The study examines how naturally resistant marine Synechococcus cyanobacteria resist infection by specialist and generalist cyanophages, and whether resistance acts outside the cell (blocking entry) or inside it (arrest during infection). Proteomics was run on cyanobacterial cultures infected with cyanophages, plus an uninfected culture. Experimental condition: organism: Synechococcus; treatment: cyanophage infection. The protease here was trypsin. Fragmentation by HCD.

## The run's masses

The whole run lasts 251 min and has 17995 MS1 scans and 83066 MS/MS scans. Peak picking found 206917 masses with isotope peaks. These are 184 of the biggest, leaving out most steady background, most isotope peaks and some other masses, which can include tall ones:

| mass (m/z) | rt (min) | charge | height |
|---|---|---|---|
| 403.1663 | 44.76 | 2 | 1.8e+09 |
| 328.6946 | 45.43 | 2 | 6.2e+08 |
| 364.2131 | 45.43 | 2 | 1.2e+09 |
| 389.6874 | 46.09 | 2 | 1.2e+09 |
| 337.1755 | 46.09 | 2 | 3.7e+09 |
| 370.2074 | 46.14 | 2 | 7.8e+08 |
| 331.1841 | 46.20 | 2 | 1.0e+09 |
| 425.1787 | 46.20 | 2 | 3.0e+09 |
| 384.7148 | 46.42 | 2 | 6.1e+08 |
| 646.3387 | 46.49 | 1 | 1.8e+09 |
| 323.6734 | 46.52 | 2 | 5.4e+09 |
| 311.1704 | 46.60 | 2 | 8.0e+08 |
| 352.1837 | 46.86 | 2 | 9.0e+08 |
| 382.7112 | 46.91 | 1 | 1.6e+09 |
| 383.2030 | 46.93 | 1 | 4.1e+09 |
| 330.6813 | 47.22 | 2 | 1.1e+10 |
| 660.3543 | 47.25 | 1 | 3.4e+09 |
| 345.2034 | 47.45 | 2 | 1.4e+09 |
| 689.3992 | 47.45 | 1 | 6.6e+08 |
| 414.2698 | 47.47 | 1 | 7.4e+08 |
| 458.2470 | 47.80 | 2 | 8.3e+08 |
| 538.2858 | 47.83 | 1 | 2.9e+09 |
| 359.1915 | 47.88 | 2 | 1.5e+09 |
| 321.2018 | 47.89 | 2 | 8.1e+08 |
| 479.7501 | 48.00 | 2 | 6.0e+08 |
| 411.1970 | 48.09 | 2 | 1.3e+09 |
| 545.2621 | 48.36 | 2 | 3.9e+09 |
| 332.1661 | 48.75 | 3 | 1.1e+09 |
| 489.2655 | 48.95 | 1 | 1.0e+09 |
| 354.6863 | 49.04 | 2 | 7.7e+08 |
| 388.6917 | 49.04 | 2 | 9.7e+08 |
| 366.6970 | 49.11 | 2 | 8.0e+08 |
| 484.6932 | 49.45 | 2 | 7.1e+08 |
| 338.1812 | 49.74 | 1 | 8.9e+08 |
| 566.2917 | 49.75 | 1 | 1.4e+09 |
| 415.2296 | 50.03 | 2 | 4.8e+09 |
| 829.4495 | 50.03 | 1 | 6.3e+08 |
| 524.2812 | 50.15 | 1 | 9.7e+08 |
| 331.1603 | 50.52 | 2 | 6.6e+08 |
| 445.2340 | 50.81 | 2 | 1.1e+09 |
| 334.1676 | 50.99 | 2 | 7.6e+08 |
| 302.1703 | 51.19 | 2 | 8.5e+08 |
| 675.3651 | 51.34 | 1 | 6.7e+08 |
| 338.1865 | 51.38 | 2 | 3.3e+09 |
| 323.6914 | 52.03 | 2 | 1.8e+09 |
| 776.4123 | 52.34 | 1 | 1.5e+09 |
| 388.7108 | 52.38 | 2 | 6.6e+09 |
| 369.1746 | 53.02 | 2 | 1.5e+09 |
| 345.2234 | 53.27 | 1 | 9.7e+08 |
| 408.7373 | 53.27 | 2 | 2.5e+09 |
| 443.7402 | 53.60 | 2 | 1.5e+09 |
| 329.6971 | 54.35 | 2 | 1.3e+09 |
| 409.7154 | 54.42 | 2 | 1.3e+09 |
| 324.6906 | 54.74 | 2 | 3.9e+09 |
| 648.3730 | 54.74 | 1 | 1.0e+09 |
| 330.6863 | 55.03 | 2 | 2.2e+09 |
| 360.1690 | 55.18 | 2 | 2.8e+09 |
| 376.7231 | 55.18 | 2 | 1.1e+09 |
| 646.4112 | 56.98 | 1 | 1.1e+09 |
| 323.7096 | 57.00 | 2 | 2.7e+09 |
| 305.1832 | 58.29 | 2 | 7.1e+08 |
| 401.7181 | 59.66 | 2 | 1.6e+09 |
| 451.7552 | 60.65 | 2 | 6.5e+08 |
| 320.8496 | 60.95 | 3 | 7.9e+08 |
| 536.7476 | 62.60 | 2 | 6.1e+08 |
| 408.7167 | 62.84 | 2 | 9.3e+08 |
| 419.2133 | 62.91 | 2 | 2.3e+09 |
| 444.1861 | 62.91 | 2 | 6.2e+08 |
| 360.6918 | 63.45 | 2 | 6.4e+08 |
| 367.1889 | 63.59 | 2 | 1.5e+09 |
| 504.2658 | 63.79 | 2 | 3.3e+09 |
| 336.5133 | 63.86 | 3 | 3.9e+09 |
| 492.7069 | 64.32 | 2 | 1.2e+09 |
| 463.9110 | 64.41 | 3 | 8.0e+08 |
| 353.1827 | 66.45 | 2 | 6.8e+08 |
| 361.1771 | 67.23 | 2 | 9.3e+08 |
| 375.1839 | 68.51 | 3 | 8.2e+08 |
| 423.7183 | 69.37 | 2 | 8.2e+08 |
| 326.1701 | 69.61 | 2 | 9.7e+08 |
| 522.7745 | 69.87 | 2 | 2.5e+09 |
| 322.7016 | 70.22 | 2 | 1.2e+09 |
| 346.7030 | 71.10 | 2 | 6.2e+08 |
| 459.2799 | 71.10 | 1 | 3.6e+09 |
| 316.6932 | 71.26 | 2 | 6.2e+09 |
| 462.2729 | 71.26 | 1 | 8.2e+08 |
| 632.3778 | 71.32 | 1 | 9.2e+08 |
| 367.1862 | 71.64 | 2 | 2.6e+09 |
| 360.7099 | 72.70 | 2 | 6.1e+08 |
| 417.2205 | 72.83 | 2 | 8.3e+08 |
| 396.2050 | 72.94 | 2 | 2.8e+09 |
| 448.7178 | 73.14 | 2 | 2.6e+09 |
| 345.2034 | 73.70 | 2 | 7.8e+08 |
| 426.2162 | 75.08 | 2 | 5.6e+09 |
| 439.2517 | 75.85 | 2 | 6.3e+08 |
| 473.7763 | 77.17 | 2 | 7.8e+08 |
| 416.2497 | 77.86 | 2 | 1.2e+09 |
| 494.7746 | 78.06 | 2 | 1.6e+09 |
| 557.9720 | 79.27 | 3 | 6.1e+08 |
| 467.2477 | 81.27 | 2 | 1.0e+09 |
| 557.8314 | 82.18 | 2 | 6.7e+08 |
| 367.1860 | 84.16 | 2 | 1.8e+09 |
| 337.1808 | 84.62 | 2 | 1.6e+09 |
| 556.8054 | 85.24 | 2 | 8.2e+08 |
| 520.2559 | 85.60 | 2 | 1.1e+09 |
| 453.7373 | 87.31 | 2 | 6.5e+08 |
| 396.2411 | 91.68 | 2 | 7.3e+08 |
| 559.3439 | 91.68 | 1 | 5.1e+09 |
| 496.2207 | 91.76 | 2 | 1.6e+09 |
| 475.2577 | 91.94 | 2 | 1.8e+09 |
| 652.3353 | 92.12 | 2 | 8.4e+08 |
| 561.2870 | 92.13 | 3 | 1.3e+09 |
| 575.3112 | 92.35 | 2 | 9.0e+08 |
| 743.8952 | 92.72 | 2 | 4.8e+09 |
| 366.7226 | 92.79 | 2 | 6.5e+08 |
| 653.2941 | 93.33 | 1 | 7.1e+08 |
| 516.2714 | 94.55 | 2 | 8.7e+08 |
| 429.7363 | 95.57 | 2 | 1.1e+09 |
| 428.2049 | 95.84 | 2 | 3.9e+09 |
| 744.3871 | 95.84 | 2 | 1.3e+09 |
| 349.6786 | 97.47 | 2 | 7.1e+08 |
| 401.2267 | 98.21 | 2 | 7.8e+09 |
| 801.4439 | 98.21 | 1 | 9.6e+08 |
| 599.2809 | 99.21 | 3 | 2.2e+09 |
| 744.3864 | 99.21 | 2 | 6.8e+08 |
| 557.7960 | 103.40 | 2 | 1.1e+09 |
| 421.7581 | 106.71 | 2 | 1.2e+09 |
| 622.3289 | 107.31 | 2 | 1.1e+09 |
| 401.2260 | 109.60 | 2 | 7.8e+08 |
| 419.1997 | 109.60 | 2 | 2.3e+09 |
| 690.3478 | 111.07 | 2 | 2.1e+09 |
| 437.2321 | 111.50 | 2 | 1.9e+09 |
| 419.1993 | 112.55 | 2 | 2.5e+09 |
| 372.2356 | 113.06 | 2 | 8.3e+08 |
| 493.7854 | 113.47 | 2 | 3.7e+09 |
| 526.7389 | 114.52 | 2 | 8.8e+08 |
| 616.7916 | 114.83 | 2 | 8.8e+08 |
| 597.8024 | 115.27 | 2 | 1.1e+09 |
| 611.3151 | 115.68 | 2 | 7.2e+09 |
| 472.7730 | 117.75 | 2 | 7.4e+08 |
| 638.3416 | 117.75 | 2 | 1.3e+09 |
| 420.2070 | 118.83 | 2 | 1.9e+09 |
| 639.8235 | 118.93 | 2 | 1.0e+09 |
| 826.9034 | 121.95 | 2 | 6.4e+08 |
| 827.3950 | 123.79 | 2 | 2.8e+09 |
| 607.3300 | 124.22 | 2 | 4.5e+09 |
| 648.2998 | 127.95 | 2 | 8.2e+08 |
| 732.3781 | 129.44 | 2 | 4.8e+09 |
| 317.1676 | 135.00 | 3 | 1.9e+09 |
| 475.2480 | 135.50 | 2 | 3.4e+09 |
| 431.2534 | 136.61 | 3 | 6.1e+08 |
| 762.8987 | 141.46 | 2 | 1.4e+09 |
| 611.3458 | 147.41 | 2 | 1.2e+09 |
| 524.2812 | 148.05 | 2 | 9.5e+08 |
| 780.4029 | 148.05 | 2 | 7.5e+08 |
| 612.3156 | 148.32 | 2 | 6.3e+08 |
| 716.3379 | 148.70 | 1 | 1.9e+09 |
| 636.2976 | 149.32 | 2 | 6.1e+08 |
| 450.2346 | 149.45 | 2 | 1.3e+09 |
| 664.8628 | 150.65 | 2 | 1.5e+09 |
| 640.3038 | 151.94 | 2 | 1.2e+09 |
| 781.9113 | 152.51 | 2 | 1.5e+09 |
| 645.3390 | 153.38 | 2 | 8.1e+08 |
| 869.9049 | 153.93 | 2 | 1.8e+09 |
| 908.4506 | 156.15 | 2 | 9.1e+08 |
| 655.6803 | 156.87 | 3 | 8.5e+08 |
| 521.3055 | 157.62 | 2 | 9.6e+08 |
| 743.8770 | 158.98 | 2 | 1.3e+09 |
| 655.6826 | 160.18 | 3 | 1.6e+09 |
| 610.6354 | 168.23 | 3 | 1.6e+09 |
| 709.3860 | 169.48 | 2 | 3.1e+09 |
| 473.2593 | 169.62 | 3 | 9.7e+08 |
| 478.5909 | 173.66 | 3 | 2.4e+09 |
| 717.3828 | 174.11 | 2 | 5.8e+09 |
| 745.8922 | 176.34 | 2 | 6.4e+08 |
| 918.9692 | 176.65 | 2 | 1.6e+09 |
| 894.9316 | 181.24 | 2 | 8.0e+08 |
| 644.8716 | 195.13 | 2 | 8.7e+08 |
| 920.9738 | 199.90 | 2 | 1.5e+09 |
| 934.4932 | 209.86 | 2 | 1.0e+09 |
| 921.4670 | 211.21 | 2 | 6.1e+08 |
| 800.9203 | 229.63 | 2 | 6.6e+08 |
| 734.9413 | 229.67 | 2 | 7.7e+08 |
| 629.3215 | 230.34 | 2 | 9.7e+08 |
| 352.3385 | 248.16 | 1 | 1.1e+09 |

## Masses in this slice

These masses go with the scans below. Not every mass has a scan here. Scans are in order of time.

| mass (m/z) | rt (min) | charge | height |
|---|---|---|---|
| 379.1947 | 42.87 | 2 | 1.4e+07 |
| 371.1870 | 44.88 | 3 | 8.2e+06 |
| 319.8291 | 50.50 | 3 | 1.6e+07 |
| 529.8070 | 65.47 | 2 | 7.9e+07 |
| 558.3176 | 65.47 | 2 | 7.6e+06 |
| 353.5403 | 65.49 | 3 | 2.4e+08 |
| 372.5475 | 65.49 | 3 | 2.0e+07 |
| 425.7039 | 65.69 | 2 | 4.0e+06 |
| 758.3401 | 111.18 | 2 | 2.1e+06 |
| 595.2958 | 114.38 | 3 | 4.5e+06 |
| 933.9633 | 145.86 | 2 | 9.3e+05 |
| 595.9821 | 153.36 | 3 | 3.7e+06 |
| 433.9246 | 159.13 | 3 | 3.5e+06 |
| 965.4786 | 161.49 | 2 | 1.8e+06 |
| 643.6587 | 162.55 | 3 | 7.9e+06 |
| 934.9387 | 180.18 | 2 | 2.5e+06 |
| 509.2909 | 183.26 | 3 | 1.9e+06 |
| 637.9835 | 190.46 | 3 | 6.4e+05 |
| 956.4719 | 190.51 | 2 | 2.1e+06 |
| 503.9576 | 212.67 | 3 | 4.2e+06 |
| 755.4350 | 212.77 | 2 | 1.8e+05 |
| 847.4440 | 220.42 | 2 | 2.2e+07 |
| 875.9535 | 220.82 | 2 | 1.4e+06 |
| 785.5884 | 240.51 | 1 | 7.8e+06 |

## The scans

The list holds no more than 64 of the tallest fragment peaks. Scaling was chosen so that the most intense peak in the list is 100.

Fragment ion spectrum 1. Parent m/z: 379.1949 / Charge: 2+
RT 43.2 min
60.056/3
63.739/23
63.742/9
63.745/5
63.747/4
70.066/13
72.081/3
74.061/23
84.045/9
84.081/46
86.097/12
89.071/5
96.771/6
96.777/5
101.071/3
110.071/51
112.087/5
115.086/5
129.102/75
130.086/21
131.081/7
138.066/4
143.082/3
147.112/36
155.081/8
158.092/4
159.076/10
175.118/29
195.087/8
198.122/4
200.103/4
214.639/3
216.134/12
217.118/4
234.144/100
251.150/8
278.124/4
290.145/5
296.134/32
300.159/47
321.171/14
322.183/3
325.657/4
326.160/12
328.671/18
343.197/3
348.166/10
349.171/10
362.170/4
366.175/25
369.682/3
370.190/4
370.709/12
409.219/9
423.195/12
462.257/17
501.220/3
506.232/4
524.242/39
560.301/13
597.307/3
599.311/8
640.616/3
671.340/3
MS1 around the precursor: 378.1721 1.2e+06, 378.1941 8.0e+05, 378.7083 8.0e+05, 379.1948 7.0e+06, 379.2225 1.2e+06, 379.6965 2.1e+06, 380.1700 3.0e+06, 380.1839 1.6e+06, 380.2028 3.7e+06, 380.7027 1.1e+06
What each peak is: 147.112 is y1, 234.144 is y2, 349.171 is y3, 462.257 is y4, 599.311 is y5, 300.159 is y5^2, 328.671 is y6^2, 159.076 is b2, 296.134 is b3, 409.219 is b4, 524.242 is b5, 129.102 is y1-H2O, 130.086 is y1-NH3, 216.134 is y2-H2O, 217.118 is y2-NH3, 278.124 is b3-H2O, 506.232 is b5-H2O, 74.061 is a1, 131.081 is a2, 370.190 is parent-H2O^2, 195.087 is internal GH, 251.150 is internal HL, 366.175 is internal HLD, 423.195 is internal GHLD, 84.081 is imm(K-NH3), 86.097 is imm(L/I), 110.071 is imm(H)
Peptide: TGHLDSK (confidence 75%); else TGHIDSK (confidence 25%)

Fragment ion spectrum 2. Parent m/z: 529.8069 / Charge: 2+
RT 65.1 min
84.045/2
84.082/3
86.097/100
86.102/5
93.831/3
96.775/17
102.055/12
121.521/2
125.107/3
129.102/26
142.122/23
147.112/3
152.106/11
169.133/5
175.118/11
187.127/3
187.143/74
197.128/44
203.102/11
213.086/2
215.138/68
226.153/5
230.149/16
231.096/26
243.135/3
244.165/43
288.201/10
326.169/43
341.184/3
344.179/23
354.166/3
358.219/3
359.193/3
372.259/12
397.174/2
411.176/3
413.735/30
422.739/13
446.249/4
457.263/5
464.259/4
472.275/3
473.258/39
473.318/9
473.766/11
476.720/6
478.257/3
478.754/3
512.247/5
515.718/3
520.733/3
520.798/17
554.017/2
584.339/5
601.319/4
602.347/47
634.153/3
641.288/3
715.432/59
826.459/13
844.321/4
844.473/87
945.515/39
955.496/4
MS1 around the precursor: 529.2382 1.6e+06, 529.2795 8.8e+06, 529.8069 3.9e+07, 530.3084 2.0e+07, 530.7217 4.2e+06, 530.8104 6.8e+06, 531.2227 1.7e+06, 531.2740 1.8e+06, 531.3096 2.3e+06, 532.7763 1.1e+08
What each peak is: 147.112 is y1, 244.165 is y2, 372.259 is y3, 602.347 is y5, 715.432 is y6, 358.219 is y6^2, 844.473 is y7, 422.739 is y7^2, 945.515 is y8, 473.258 is y8^2, 215.138 is b2, 344.179 is b3, 457.263 is b4, 129.102 is y1-H2O, 226.153 is y2-H2O, 584.339 is y5-H2O, 826.459 is y7-H2O, 413.735 is y7-H2O^2, 464.259 is y8-H2O^2, 197.128 is b2-H2O, 326.169 is b3-H2O, 187.143 is a2, 520.798 is parent-H2O^2, 203.102 is internal TE-CO, 213.086 is internal TE-H2O, 230.149 is internal TK, 231.096 is internal TE, 359.193 is internal ETK, 472.275 is internal LETK, 84.045 is imm(E-H2O), 84.082 is imm(K-NH3), 86.097 is imm(L/I), 102.055 is imm(E)
Peptide: LTELETKPK (confidence 99%)

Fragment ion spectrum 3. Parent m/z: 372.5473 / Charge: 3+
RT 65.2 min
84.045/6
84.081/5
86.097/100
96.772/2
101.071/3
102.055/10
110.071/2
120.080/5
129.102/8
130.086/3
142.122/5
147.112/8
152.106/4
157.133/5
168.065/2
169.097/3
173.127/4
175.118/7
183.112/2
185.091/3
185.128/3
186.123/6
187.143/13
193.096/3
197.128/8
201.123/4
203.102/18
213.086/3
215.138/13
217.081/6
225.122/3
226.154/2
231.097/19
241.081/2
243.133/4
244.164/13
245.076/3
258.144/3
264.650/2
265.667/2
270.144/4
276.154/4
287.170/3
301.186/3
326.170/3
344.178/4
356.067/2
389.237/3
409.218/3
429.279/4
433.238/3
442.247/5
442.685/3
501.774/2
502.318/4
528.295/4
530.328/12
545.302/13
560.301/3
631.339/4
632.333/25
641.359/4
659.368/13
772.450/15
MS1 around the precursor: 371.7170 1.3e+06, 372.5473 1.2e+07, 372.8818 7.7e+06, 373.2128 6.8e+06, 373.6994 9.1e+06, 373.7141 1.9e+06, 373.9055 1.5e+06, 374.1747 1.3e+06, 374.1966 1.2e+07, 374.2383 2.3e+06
Compared with scan 2, the neutral mass is about 57.02 Da heavier. Shared peaks include scan 2's b2, b3, y1 and y2. Moved by the same mass, divided by the ion's charge: that scan's y3 to 429.279, y5 to 659.368, y6 to 772.450, y8^2 to 501.774.
What each peak is: 147.112 is y1, 244.164 is y2, 429.279 is y3, 530.328 is y4, 265.667 is y4^2, 659.368 is y5, 772.450 is y6, 501.774 is y8^2, 215.138 is b2, 344.178 is b3, 129.102 is y1-H2O, 130.086 is y1-NH3, 226.154 is y2-H2O, 641.359 is y5-H2O, 442.247 is y7-H2O^2, 197.128 is b2-H2O, 326.170 is b3-H2O, 187.143 is a2, 203.102 is internal TE-CO, 213.086 is internal TE-H2O, 225.122 is internal EL-H2O, 231.097 is internal TE, 243.133 is internal EL, 287.170 is internal TK(cam), 84.045 is imm(E-H2O), 84.081 is imm(K-NH3), 86.097 is imm(L/I), 102.055 is imm(E)
Peptide: LTELETK(cam)PK (confidence 75%)

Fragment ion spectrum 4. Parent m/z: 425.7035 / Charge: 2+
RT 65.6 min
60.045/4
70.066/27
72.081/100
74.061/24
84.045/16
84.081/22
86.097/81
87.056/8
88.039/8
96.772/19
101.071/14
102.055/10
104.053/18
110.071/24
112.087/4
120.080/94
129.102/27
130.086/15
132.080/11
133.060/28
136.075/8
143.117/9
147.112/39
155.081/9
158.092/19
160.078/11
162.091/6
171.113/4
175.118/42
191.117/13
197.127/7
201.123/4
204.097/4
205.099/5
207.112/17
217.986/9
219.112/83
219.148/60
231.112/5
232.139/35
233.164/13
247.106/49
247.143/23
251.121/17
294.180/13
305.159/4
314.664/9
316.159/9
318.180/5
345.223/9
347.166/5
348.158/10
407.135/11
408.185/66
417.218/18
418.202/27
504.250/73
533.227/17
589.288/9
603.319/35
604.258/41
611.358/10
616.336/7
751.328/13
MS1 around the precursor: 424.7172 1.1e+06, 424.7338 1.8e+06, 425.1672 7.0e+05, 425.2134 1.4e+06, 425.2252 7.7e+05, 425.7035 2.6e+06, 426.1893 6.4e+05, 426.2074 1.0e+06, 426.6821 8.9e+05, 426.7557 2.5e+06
What each peak is: 175.118 is y1, 232.139 is y2, 347.166 is y3, 418.202 is y4, 533.227 is y5, 604.258 is y6, 751.328 is y7, 247.143 is b2, 318.180 is b3, 158.092 is y1-NH3, 219.148 is a2, 72.081 is imm(V), 88.039 is imm(D), 112.087 is imm(R-NH3), 120.080 is imm(F)
Peptide: VFADAN(deam)GR (confidence 99%)

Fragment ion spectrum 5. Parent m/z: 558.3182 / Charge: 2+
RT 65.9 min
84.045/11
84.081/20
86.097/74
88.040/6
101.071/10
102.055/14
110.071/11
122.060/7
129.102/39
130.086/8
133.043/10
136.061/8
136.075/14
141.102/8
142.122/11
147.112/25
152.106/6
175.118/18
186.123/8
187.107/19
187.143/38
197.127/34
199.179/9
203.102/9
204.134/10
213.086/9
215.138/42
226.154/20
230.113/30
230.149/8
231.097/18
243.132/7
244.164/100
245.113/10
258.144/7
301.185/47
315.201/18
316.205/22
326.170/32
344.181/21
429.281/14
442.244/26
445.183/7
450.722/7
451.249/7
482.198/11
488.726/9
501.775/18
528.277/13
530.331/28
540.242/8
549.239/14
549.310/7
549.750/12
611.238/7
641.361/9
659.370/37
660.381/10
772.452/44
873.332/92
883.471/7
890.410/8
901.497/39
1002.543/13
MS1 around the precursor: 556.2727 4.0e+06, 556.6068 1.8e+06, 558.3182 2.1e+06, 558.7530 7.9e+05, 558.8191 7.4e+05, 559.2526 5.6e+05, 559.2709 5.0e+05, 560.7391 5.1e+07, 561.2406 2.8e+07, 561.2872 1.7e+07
Compared with scan 2, the neutral mass is about 57.02 Da heavier. Recurring here: scan 2's b2, b3, y1 and y2. Shifted by that mass, divided by the ion's charge: scan 2's y3 to 429.281, y5 to 659.370, y6 to 772.452, y7 to 901.497, y7^2 to 451.249.
What each peak is: 147.112 is y1, 244.164 is y2, 429.281 is y3, 530.331 is y4, 659.370 is y5, 772.452 is y6, 901.497 is y7, 451.249 is y7^2, 1002.543 is y8, 501.775 is y8^2, 215.138 is b2, 344.181 is b3, 129.102 is y1-H2O, 130.086 is y1-NH3, 226.154 is y2-H2O, 641.361 is y5-H2O, 442.244 is y7-H2O^2, 197.127 is b2-H2O, 326.170 is b3-H2O, 187.143 is a2, 549.310 is parent-H2O^2, 203.102 is internal TE-CO, 213.086 is internal TE-H2O, 231.097 is internal TE, 243.132 is internal EL, 84.045 is imm(E-H2O), 84.081 is imm(K-NH3), 86.097 is imm(L/I), 102.055 is imm(E)
Peptide: LTELETK(cam)PK (confidence 75%)

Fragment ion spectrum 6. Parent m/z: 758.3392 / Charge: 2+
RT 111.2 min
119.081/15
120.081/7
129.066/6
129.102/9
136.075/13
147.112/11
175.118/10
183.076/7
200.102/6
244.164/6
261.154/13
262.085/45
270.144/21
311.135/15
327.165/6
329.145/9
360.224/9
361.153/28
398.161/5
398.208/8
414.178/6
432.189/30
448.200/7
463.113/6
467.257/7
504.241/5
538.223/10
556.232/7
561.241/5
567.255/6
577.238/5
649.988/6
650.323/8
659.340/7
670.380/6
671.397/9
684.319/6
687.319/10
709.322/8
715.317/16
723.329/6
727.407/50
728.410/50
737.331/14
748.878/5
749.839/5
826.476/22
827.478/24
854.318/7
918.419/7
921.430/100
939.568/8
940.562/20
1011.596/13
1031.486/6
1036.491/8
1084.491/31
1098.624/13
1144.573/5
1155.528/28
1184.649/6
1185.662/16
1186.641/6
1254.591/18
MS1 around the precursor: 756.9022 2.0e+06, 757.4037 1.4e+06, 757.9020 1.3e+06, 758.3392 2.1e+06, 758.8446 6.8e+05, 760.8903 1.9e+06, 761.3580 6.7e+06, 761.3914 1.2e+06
What each peak is: 147.112 is y1, 723.329 is y6, 921.430 is y8, 1084.491 is y9, 1155.528 is y10, 1254.591 is y11, 262.085 is b2, 361.153 is b3, 432.189 is b4, 129.102 is y1-H2O, 504.241 is y4-NH3, 414.178 is b4-H2O, 577.238 is b5-H2O, 136.075 is imm(Y)
Peptide: TC(cam)VAYPTSDC(cam)TIK (confidence 99%)

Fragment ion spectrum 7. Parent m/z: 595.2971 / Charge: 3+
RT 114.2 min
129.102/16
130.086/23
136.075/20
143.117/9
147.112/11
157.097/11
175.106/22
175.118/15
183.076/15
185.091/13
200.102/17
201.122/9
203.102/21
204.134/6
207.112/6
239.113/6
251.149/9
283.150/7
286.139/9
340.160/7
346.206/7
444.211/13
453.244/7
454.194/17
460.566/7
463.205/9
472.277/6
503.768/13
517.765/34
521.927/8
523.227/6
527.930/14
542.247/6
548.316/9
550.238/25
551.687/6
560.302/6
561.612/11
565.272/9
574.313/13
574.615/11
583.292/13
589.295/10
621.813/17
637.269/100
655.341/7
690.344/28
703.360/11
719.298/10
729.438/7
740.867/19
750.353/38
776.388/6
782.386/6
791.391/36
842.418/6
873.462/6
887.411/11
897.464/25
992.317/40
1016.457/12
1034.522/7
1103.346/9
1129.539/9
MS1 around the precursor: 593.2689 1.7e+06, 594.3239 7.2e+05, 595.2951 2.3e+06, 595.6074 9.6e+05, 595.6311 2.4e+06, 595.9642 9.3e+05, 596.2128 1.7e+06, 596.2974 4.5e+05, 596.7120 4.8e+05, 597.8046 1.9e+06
What each peak is: 175.118 is y1, 463.205 is y4, 550.238 is y5, 637.269 is y6, 750.353 is y7, 887.411 is y8, 444.211 is y8^2, 1016.457 is y9, 1129.539 is y10, 565.272 is y10^2, 621.813 is y11^2, 690.344 is y12^2, 740.867 is y13^2, 791.391 is y14^2, 527.930 is y14^3, 561.612 is y15^3, 203.102 is b2, 655.341 is b6, 897.464 is b8, 1034.522 is b9, 517.765 is b9^2, 782.386 is y14-H2O^2, 185.091 is b2-H2O, 286.139 is b3-H2O, 175.106 is a2, 589.295 is parent-H2O^3, 201.122 is internal LS, 239.113 is internal TH, 251.149 is internal HL, 340.160 is internal TTH, 453.244 is internal TTHL
Peptide: TTTTHLIEHLSSAC(cam)GR (confidence 99%)

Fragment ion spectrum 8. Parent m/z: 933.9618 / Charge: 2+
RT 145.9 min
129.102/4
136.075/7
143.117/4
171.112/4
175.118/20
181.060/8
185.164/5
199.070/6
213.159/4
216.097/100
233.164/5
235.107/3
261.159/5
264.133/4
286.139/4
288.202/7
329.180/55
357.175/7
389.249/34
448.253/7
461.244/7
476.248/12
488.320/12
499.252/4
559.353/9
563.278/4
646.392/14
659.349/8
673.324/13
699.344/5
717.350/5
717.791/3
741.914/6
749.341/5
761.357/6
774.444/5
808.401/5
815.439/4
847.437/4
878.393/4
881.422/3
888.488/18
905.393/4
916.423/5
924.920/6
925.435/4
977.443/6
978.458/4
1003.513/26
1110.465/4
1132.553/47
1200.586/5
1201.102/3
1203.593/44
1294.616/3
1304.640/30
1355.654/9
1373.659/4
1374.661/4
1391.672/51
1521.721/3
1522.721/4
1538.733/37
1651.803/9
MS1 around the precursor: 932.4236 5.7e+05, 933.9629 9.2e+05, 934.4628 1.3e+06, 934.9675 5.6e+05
What each peak is: none
Peptide: not identified

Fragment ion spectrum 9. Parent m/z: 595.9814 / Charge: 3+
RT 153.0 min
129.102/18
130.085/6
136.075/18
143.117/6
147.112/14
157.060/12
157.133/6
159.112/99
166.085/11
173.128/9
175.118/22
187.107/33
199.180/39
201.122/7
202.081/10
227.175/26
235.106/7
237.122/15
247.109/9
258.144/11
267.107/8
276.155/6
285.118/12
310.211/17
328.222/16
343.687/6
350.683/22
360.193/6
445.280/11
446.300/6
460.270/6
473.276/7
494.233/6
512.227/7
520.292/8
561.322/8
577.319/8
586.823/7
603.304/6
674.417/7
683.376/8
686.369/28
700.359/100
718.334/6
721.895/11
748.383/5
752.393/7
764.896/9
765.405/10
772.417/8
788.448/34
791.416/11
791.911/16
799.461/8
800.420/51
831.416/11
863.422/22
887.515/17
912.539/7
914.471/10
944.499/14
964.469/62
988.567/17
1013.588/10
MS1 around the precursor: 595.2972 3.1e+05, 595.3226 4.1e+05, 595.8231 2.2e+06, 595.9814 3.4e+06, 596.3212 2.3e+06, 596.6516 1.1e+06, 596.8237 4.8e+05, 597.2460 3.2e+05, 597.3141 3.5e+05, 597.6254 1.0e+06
What each peak is: 147.112 is y1, 276.155 is y2, 460.270 is y4, 686.369 is y6, 343.687 is y6^2, 799.461 is y7, 912.539 is y8, 1013.588 is y9, 683.376 is y12^2, 764.896 is y13^2, 800.420 is y14^2, 187.107 is b2, 258.144 is b3, 129.102 is y1-H2O, 130.085 is y1-NH3, 791.416 is y14-H2O^2, 791.911 is y14-NH3^2, 159.112 is a2, 136.075 is imm(Y), 765.405 is y13^2 13C
Peptide: SVAYTNHTLLPEALEK (confidence 99%)
Further peaks fit a co-eluting peptide: LLTYPELADR [z=2] - 175.118 is y1, 227.175 is b2, 328.222 is b3, 603.304 is y5, 700.359 is y6, 863.422 is y7, 964.469 is y8

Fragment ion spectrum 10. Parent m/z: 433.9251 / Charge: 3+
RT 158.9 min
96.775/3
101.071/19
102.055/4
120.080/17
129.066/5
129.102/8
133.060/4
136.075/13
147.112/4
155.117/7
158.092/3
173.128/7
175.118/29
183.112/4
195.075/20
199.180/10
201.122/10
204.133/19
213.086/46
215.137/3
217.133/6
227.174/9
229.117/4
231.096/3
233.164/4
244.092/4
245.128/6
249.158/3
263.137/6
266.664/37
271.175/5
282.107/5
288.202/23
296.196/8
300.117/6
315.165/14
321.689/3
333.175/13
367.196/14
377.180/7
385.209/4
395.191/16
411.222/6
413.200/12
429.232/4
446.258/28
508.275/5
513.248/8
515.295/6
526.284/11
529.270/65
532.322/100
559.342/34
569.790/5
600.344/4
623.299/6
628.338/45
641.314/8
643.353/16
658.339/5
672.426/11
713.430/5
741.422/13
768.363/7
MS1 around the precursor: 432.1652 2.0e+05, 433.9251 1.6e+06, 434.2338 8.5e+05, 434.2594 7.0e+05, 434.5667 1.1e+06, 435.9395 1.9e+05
What each peak is: 147.112 is y1, 204.133 is y2, 333.175 is y3, 446.258 is y4, 559.342 is y5, 129.102 is y1-H2O, 315.165 is y3-H2O, 429.232 is y4-NH3, 102.055 is imm(E)
Peptide: PLKSLSDIIEGK (confidence 25%); else LKQLNSGLLE(cam)K (confidence 25%); else LKQLNSGLLEK(cam) (confidence 15%)

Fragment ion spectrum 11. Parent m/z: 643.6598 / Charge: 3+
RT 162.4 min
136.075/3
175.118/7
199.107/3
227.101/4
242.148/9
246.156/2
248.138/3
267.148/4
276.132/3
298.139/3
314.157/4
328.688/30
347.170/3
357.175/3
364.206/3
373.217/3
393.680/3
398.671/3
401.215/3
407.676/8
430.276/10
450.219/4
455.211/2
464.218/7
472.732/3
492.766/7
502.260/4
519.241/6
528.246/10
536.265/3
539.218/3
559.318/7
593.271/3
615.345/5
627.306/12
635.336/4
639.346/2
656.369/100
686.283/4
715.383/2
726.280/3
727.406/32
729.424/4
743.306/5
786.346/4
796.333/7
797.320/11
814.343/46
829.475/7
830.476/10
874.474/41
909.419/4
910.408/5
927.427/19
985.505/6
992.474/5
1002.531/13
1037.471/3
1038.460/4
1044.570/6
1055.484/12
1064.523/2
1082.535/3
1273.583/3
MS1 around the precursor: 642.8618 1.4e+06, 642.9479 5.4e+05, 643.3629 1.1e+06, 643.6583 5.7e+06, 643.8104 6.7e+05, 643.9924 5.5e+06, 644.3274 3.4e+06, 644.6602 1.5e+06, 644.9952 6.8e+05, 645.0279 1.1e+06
What each peak is: 175.118 is y1, 246.156 is y2, 430.276 is y4, 559.318 is y5, 656.369 is y6, 328.688 is y6^2, 727.406 is y7, 364.206 is y7^2, 874.474 is y8, 1002.531 is y9, 276.132 is b2, 686.283 is b6, 743.306 is b7, 814.343 is b8, 407.676 is b8^2, 927.427 is b9, 464.218 is b9^2, 1055.484 is b10, 528.246 is b10^2, 1273.583 is b12, 639.346 is y6-NH3, 985.505 is y9-NH3, 492.766 is y9-H2O^2, 726.280 is b7-NH3, 796.333 is b8-H2O, 797.320 is b8-NH3, 398.671 is b8-H2O^2, 909.419 is b9-H2O, 910.408 is b9-NH3, 455.211 is b9-H2O^2, 1037.471 is b10-H2O, 1038.460 is b10-NH3, 519.241 is b10-H2O^2, 593.271 is b11-NH3^2, 248.138 is a2, 786.346 is a8, 199.107 is internal PE-CO, 227.101 is internal PE, 242.148 is internal IQ, 298.139 is internal APE, 347.170 is internal QFA
Peptide: QFHSGEGAIQFAPEAIAR (confidence 99%)

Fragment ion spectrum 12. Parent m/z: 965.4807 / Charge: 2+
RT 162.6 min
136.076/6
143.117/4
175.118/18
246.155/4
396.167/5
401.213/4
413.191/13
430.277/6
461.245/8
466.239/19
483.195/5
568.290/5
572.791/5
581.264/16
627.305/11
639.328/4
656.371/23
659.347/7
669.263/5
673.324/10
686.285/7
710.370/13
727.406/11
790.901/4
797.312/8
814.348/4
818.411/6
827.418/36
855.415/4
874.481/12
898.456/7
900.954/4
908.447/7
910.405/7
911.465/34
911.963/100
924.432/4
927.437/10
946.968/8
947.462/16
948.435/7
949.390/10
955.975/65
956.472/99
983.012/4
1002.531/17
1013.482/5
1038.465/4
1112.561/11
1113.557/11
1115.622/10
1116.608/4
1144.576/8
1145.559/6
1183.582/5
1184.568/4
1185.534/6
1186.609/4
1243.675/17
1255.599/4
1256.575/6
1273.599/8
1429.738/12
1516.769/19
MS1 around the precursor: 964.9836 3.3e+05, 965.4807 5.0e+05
What each peak is: 175.118 is y1, 246.155 is y2, 430.277 is y4, 656.371 is y6, 727.406 is y7, 874.481 is y8, 1002.531 is y9, 1115.622 is y10, 1243.675 is y12, 1429.738 is y14, 1516.769 is y15, 827.418 is y16^2, 900.954 is y17^2, 413.191 is b3, 686.285 is b6, 814.348 is b8, 927.437 is b9, 1273.599 is b12, 818.411 is y16-H2O^2, 396.167 is b3-NH3, 483.195 is b4-NH3, 669.263 is b6-NH3, 797.312 is b8-NH3, 910.405 is b9-NH3, 1038.465 is b10-NH3, 1185.534 is b11-NH3, 1256.575 is b12-NH3, 955.975 is parent-H2O^2, 956.472 is parent-NH3^2
Peptide: QFHSGEGAIQFAPEAIAR via the M+1 peak (confidence 99%)

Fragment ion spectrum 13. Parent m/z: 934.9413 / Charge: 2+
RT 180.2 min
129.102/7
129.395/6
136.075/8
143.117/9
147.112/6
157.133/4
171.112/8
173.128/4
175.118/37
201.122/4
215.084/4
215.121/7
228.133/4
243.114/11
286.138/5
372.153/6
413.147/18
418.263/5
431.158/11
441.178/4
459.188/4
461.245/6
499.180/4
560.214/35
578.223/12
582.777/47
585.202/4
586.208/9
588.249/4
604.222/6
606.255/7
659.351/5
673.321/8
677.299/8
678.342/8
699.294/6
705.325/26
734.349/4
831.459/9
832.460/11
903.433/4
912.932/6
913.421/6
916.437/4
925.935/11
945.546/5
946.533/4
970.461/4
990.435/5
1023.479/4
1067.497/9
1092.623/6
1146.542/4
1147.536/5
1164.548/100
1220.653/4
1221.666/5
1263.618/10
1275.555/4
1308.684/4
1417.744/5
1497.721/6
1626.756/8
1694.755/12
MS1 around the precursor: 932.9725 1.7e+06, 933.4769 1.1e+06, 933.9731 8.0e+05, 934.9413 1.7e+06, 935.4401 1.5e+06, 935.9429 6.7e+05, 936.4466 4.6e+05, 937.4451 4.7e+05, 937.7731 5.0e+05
What each peak is: none
Peptide: no peptide assigned

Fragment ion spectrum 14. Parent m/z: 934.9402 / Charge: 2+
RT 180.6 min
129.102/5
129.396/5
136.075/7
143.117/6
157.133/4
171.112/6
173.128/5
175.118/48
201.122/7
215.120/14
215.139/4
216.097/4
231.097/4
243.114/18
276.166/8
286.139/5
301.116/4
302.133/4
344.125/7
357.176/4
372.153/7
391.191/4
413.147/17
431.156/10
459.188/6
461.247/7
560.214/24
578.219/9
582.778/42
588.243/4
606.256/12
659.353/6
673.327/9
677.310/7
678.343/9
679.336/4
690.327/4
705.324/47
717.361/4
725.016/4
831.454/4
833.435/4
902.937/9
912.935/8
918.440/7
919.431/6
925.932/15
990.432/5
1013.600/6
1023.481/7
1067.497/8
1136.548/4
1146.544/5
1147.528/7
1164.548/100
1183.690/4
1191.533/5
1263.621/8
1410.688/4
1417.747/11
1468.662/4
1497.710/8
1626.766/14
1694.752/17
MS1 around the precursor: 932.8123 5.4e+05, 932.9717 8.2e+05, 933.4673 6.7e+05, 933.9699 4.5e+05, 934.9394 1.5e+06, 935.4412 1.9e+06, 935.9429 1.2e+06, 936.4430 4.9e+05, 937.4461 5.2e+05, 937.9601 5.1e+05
What each peak is: none
Peptide: unassigned

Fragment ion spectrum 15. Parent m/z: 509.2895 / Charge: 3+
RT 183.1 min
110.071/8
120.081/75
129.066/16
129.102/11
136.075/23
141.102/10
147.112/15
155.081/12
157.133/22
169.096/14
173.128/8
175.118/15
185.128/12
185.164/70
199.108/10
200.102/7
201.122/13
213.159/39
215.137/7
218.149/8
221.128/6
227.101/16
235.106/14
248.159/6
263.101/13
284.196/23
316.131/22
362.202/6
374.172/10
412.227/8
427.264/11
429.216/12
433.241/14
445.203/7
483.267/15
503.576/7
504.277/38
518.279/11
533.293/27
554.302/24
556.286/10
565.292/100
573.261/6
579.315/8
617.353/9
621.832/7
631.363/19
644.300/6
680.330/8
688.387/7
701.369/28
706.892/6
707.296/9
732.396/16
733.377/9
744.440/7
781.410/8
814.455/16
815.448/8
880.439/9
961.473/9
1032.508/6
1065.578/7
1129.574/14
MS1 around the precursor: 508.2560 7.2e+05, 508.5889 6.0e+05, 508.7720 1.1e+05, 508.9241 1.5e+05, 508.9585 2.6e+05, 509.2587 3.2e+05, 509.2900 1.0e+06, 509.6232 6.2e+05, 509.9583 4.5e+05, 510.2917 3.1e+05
What each peak is: 147.112 is y1, 218.149 is y2, 412.227 is y4, 483.267 is y5, 554.302 is y6, 701.369 is y7, 814.455 is y8, 1129.574 is y11, 565.292 is y11^2, 621.832 is y12^2, 213.159 is b2, 284.196 is b3, 129.102 is y1-H2O, 201.122 is y2-NH3, 1065.578 is y11-CH4SO, 533.293 is y11-CH4SO^2, 185.164 is a2, 129.066 is internal AG, 141.102 is internal PA-CO, 157.133 is internal LA-CO, 169.096 is internal PA, 185.128 is internal LA, 200.102 is internal AAG, 316.131 is internal PAM(ox), 429.216 is internal IPAM(ox), 110.071 is imm(H), 120.081 is imm(F)
Peptide: VLAIPAM(ox)LFAAGHAK (confidence 90%); else VIALPAM(ox)LFAAGHAK (confidence 10%)

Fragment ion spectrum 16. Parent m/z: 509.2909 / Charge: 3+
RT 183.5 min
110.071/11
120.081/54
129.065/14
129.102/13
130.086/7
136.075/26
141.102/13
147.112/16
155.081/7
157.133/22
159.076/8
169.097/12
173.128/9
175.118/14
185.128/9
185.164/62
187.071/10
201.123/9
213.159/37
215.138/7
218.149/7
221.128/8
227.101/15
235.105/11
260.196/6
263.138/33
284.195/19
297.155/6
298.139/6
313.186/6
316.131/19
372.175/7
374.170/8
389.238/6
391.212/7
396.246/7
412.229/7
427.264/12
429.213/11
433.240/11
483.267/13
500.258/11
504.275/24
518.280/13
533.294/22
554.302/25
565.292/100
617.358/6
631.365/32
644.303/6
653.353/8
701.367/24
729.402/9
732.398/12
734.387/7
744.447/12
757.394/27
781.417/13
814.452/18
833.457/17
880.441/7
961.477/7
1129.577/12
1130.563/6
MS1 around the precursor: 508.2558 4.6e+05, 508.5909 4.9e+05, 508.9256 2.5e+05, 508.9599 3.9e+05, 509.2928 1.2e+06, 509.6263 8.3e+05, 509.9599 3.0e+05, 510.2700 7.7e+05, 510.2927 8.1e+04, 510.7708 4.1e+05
Same precursor as scan 15 and at about the same time. Recurring here: scan 15's y2, y4, y5, y6, y7, y8, y11 and y11^2.
What each peak is: 147.112 is y1, 218.149 is y2, 412.229 is y4, 483.267 is y5, 554.302 is y6, 701.367 is y7, 814.452 is y8, 1129.577 is y11, 565.292 is y11^2, 213.159 is b2, 284.195 is b3, 129.102 is y1-H2O, 130.086 is y1-NH3, 201.123 is y2-NH3, 533.294 is y11-CH4SO^2, 185.164 is a2, 129.065 is internal AG, 141.102 is internal PA-CO, 157.133 is internal LA-CO, 169.097 is internal PA, 185.128 is internal LA, 316.131 is internal PAM(ox), 429.213 is internal IPAM(ox), 110.071 is imm(H), 120.081 is imm(F)
Peptide: VLAIPAM(ox)LFAAGHAK (confidence 90%); else VIALPAM(ox)LFAAGHAK (confidence 10%)

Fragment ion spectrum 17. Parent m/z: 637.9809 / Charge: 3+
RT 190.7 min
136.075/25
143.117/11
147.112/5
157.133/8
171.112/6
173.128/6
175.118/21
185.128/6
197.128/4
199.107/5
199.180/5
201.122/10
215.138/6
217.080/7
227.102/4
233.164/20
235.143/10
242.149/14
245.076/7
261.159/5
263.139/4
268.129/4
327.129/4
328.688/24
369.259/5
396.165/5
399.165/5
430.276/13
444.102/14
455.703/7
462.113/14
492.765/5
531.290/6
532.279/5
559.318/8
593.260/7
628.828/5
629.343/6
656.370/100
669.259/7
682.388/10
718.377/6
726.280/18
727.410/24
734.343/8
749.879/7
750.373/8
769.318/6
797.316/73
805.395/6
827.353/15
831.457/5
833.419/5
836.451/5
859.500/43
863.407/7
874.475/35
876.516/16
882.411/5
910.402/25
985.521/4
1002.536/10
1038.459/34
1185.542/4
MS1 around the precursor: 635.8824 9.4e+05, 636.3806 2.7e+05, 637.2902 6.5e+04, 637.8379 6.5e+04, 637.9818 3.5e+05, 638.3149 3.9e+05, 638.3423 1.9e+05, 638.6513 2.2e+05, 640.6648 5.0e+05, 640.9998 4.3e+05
Against scan 11, this peptide measures about 17.04 Da lighter. The peaks in common include scan 11's y1, y4, y5, y6, y6^2, y7, y8 and y9. Moved by the same mass, divided by the ion's charge: that scan's b6 to 669.259, b7 to 726.280, b8 to 797.316, b8^2 to 399.165, b9 to 910.402.
What each peak is: 175.118 is y1, 430.276 is y4, 559.318 is y5, 656.370 is y6, 328.688 is y6^2, 727.410 is y7, 874.475 is y8, 1002.536 is y9, 396.165 is b3, 669.259 is b6, 726.280 is b7, 797.316 is b8, 399.165 is b8^2, 910.402 is b9, 455.703 is b9^2, 1038.459 is b10, 492.765 is y9-H2O^2, 749.879 is y15-H2O^2, 750.373 is y15-NH3^2, 769.318 is a8, 882.411 is a9, 157.133 is internal AI-CO, 185.128 is internal AI, 199.107 is internal PE-CO, 227.102 is internal PE, 242.149 is internal IQ
Peptide: (pyro)-QFHSGEGAIQFAPEAIAR (confidence 99%)

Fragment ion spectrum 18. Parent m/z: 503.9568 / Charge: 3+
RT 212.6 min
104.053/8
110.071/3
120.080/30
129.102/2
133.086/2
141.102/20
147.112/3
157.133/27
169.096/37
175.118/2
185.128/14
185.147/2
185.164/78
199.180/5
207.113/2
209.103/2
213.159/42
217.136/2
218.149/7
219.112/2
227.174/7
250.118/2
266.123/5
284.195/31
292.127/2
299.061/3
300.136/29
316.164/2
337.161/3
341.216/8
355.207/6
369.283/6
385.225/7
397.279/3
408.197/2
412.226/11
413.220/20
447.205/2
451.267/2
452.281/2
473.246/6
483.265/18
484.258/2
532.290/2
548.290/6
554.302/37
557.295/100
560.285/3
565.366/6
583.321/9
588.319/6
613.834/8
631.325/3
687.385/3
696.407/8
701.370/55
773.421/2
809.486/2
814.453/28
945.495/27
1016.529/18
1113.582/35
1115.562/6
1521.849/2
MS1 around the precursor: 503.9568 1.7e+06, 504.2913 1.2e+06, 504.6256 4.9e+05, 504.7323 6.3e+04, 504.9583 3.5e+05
Relative to scan 15, the neutral mass is about 16.00 Da lighter. Shared peaks include that scan's b3, y1, y2, y4, y5, y6, y7 and y8. Moved by the same mass, divided by the ion's charge: that scan's y11 to 1113.582, y11^2 to 557.295, y12^2 to 613.834.
What each peak is: 147.112 is y1, 218.149 is y2, 355.207 is y3, 412.226 is y4, 483.265 is y5, 554.302 is y6, 701.370 is y7, 814.453 is y8, 945.495 is y9, 473.246 is y9^2, 1016.529 is y10, 1113.582 is y11, 557.295 is y11^2, 613.834 is y12^2, 213.159 is b2, 284.195 is b3, 397.279 is b4, 565.366 is b6, 696.407 is b7, 809.486 is b8, 129.102 is y1-H2O, 185.164 is a2, 369.283 is a4, 141.102 is internal PA-CO, 157.133 is internal LA-CO, 169.096 is internal PA, 185.128 is internal LA, 209.103 is internal HA, 219.112 is internal FA, 266.123 is internal AGH, 300.136 is internal PAM, 337.161 is internal AAGH, 413.220 is internal IPAM, 560.285 is internal PAMLF, 631.325 is internal PAMLFA, 104.053 is imm(M), 110.071 is imm(H), 120.080 is imm(F)
Peptide: VLAIPAMLFAAGHAK (confidence 90%); else VIALPAMLFAAGHAK (confidence 10%)

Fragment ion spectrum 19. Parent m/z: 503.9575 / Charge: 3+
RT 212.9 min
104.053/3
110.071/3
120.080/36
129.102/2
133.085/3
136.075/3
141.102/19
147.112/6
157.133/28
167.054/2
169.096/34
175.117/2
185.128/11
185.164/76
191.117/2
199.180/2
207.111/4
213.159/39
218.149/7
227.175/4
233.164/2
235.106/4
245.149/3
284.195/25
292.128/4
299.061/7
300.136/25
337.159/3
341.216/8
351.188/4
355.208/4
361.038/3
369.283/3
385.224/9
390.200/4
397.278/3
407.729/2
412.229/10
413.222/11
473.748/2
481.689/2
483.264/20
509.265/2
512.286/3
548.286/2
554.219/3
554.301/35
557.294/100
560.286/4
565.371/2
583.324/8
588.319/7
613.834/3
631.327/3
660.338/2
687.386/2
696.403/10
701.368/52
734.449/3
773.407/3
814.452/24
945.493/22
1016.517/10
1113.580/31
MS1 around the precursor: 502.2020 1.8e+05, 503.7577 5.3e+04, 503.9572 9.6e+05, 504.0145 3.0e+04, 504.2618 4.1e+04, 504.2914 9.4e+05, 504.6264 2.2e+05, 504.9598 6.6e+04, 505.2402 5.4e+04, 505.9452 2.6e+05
The same precursor as scan 18 and at about the same time. Shared peaks include scan 18's y5, y6, y7, y8, y9, y11, y11^2 and y12^2.
What each peak is: 147.112 is y1, 218.149 is y2, 355.208 is y3, 412.229 is y4, 483.264 is y5, 554.301 is y6, 701.368 is y7, 351.188 is y7^2, 814.452 is y8, 407.729 is y8^2, 945.493 is y9, 1113.580 is y11, 557.294 is y11^2, 613.834 is y12^2, 213.159 is b2, 284.195 is b3, 397.278 is b4, 565.371 is b6, 696.403 is b7, 129.102 is y1-H2O, 185.164 is a2, 369.283 is a4, 141.102 is internal PA-CO, 157.133 is internal LA-CO, 169.096 is internal PA, 185.128 is internal LA, 300.136 is internal PAM, 337.159 is internal AAGH, 413.222 is internal IPAM, 560.286 is internal PAMLF, 631.327 is internal PAMLFA, 104.053 is imm(M), 110.071 is imm(H), 120.080 is imm(F)
Peptide: VLAIPAMLFAAGHAK (confidence 90%); else VIALPAMLFAAGHAK (confidence 10%)

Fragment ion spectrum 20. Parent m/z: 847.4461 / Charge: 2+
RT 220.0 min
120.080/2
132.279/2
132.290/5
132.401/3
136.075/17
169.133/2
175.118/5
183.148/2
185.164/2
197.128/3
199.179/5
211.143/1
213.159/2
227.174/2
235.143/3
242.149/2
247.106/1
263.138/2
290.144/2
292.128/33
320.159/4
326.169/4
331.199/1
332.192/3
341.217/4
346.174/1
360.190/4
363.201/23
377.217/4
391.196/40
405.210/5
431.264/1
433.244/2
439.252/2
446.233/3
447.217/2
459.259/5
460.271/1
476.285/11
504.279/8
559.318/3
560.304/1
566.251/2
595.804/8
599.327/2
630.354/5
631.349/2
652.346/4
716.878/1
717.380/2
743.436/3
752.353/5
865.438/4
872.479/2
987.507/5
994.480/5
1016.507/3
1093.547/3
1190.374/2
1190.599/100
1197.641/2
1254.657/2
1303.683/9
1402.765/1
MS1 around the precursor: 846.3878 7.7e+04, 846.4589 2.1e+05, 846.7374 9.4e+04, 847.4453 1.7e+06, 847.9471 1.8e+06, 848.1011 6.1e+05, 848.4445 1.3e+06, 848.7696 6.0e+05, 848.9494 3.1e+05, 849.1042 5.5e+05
What each peak is: 175.118 is y1, 290.144 is y2, 566.251 is y4, 752.353 is y6, 865.438 is y7, 994.480 is y8, 1093.547 is y9, 1190.599 is y10, 595.804 is y10^2, 1303.683 is y11, 652.346 is y11^2, 292.128 is b3, 391.196 is b4, 504.279 is b5, 363.201 is a4, 476.285 is a5, 169.133 is internal PV-CO, 183.148 is internal IP-CO, 185.164 is internal VI-CO, 197.128 is internal PV, 211.143 is internal IP, 213.159 is internal VI, 235.143 is internal YV-CO, 263.138 is internal YV, 320.159 is internal GYV, 326.169 is internal PVE, 433.244 is internal GYVI, 439.252 is internal IPVE, 120.080 is imm(F), 136.075 is imm(Y)
Peptide: AGYVIPVEISVFEDR (confidence 99%)

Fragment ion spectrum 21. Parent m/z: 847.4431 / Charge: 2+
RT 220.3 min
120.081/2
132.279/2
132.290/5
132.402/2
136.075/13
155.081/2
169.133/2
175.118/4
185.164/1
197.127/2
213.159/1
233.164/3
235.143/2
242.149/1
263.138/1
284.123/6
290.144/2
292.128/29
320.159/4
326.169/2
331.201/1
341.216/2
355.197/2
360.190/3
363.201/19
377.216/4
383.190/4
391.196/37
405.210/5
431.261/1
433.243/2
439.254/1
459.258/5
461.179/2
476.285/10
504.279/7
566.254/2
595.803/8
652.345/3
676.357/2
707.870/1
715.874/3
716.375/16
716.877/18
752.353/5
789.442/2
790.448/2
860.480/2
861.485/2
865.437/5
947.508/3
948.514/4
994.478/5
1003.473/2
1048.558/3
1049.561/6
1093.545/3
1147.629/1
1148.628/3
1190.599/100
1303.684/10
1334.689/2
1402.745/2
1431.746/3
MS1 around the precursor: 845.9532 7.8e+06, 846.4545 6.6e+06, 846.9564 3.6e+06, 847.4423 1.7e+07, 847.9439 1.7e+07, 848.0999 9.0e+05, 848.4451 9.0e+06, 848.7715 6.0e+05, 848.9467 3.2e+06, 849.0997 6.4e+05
Same precursor as scan 20 and at about the same time. The peaks in common include scan 20's y6, y7, y8, y9, y10, y10^2, y11 and y11^2.
What each peak is: 175.118 is y1, 290.144 is y2, 566.254 is y4, 752.353 is y6, 865.437 is y7, 994.478 is y8, 1093.545 is y9, 1190.599 is y10, 595.803 is y10^2, 1303.684 is y11, 652.345 is y11^2, 1402.745 is y12, 292.128 is b3, 391.196 is b4, 504.279 is b5, 363.201 is a4, 476.285 is a5, 169.133 is internal PV-CO, 185.164 is internal VI-CO, 197.127 is internal PV, 213.159 is internal VI, 235.143 is internal YV-CO, 263.138 is internal YV, 320.159 is internal GYV, 326.169 is internal PVE, 433.243 is internal GYVI, 439.254 is internal IPVE, 120.081 is imm(F), 136.075 is imm(Y)
Peptide: AGYVIPVEISVFEDR (confidence 99%)
Further peaks fit a co-eluting peptide: FLPGEVTSAIETSLAR [z=2] - 676.357 is y6, 789.442 is y7, 860.480 is y8, 947.508 is y9, 1048.558 is y10, 1147.629 is y11

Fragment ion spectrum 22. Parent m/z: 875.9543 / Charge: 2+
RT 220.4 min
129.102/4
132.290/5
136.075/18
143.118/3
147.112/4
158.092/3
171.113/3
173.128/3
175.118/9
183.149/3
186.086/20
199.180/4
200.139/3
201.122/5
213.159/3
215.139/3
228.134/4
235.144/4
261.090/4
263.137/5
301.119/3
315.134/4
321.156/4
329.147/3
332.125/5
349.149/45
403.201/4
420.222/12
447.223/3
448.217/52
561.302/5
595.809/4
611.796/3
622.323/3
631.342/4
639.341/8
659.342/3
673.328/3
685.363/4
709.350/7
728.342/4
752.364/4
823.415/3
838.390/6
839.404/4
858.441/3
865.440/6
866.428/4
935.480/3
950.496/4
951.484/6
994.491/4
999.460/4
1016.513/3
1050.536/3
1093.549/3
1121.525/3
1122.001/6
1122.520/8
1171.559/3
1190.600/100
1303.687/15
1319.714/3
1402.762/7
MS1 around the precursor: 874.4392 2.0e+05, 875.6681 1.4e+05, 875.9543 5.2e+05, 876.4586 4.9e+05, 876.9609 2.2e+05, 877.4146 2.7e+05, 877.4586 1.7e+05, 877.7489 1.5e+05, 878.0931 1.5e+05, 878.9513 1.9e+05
Compared with scan 20, this peptide measures about 57.02 Da heavier. Recurring here: that scan's y1, y6, y7, y8, y9, y10, y10^2 and y11. Moved by the same mass: scan 20's b3 to 349.149, b4 to 448.217, b5 to 561.302.
What each peak is: 175.118 is y1, 752.364 is y6, 865.440 is y7, 994.491 is y8, 1093.549 is y9, 1190.600 is y10, 595.809 is y10^2, 1303.687 is y11, 1402.762 is y12, 186.086 is b2, 349.149 is b3, 448.217 is b4, 561.302 is b5, 158.092 is a2, 321.156 is a3, 420.222 is a4, 173.128 is internal IS-CO, 201.122 is internal IS, 213.159 is internal VI, 235.144 is internal YV-CO, 263.137 is internal YV, 136.075 is imm(Y)
Peptide: (cam)-AGYVIPVEISVFEDR (confidence 75%)

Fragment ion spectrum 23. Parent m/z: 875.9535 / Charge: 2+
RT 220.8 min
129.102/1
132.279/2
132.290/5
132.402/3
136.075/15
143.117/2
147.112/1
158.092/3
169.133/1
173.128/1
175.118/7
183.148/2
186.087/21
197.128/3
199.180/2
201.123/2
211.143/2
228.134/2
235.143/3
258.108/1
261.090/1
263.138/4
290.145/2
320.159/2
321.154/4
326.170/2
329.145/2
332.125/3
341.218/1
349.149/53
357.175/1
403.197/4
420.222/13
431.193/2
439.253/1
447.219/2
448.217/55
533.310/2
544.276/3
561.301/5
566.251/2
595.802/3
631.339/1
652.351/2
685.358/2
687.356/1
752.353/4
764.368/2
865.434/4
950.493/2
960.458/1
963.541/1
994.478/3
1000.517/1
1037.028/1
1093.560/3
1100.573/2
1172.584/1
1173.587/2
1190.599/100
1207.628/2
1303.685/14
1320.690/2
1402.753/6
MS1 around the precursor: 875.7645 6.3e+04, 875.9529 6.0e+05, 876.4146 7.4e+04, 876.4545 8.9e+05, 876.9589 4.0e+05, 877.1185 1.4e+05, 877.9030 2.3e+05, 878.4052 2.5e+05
Relative to scan 20, the neutral mass is about 57.01 Da heavier. Shared peaks include that scan's y4, y6, y7, y8, y10, y10^2, y11 and y11^2. Shifted by that mass: scan 20's b3 to 349.149, b4 to 448.217, b5 to 561.301.
What each peak is: 175.118 is y1, 290.145 is y2, 566.251 is y4, 752.353 is y6, 865.434 is y7, 994.478 is y8, 1190.599 is y10, 595.802 is y10^2, 1303.685 is y11, 652.351 is y11^2, 1402.753 is y12, 186.087 is b2, 349.149 is b3, 448.217 is b4, 561.301 is b5, 1172.584 is y10-H2O, 158.092 is a2, 321.154 is a3, 420.222 is a4, 169.133 is internal PV-CO, 173.128 is internal IS-CO, 183.148 is internal IP-CO, 197.128 is internal PV, 201.123 is internal IS, 211.143 is internal IP, 235.143 is internal YV-CO, 263.138 is internal YV, 320.159 is internal GYV, 326.170 is internal PVE, 439.253 is internal IPVE, 136.075 is imm(Y)
Peptide: (cam)-AGYVIPVEISVFEDR (confidence 70%)

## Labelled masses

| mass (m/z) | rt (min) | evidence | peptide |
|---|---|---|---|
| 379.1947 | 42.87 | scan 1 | TGHLDSK (I or L uncertain) |
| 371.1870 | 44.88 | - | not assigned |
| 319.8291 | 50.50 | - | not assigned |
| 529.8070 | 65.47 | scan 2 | LTELETKPK |
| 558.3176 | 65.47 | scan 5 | LTELETK(cam)PK (uncertain) |
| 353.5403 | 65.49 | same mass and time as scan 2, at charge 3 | LTELETKPK |
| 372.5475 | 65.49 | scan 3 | LTELETK(cam)PK (uncertain) |
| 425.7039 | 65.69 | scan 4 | VFADAN(deam)GR |
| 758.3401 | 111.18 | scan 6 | TC(cam)VAYPTSDC(cam)TIK |
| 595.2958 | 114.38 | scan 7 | TTTTHLIEHLSSAC(cam)GR |
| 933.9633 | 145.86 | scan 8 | not assigned |
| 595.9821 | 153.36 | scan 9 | SVAYTNHTLLPEALEK |
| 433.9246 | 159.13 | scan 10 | PLKSLSDIIEGK (only a guess) |
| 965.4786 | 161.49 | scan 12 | QFHSGEGAIQFAPEAIAR via the M+1 peak |
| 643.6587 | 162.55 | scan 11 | QFHSGEGAIQFAPEAIAR |
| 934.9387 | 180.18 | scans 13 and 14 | not assigned |
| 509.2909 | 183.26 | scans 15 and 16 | VLAIPAM(ox)LFAAGHAK |
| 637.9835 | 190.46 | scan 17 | (pyro)-QFHSGEGAIQFAPEAIAR |
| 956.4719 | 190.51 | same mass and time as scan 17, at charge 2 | (pyro)-QFHSGEGAIQFAPEAIAR |
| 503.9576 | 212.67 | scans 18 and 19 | VLAIPAMLFAAGHAK |
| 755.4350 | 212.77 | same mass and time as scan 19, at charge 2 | VLAIPAMLFAAGHAK |
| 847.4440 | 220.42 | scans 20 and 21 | AGYVIPVEISVFEDR |
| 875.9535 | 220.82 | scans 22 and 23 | (cam)-AGYVIPVEISVFEDR (uncertain) |
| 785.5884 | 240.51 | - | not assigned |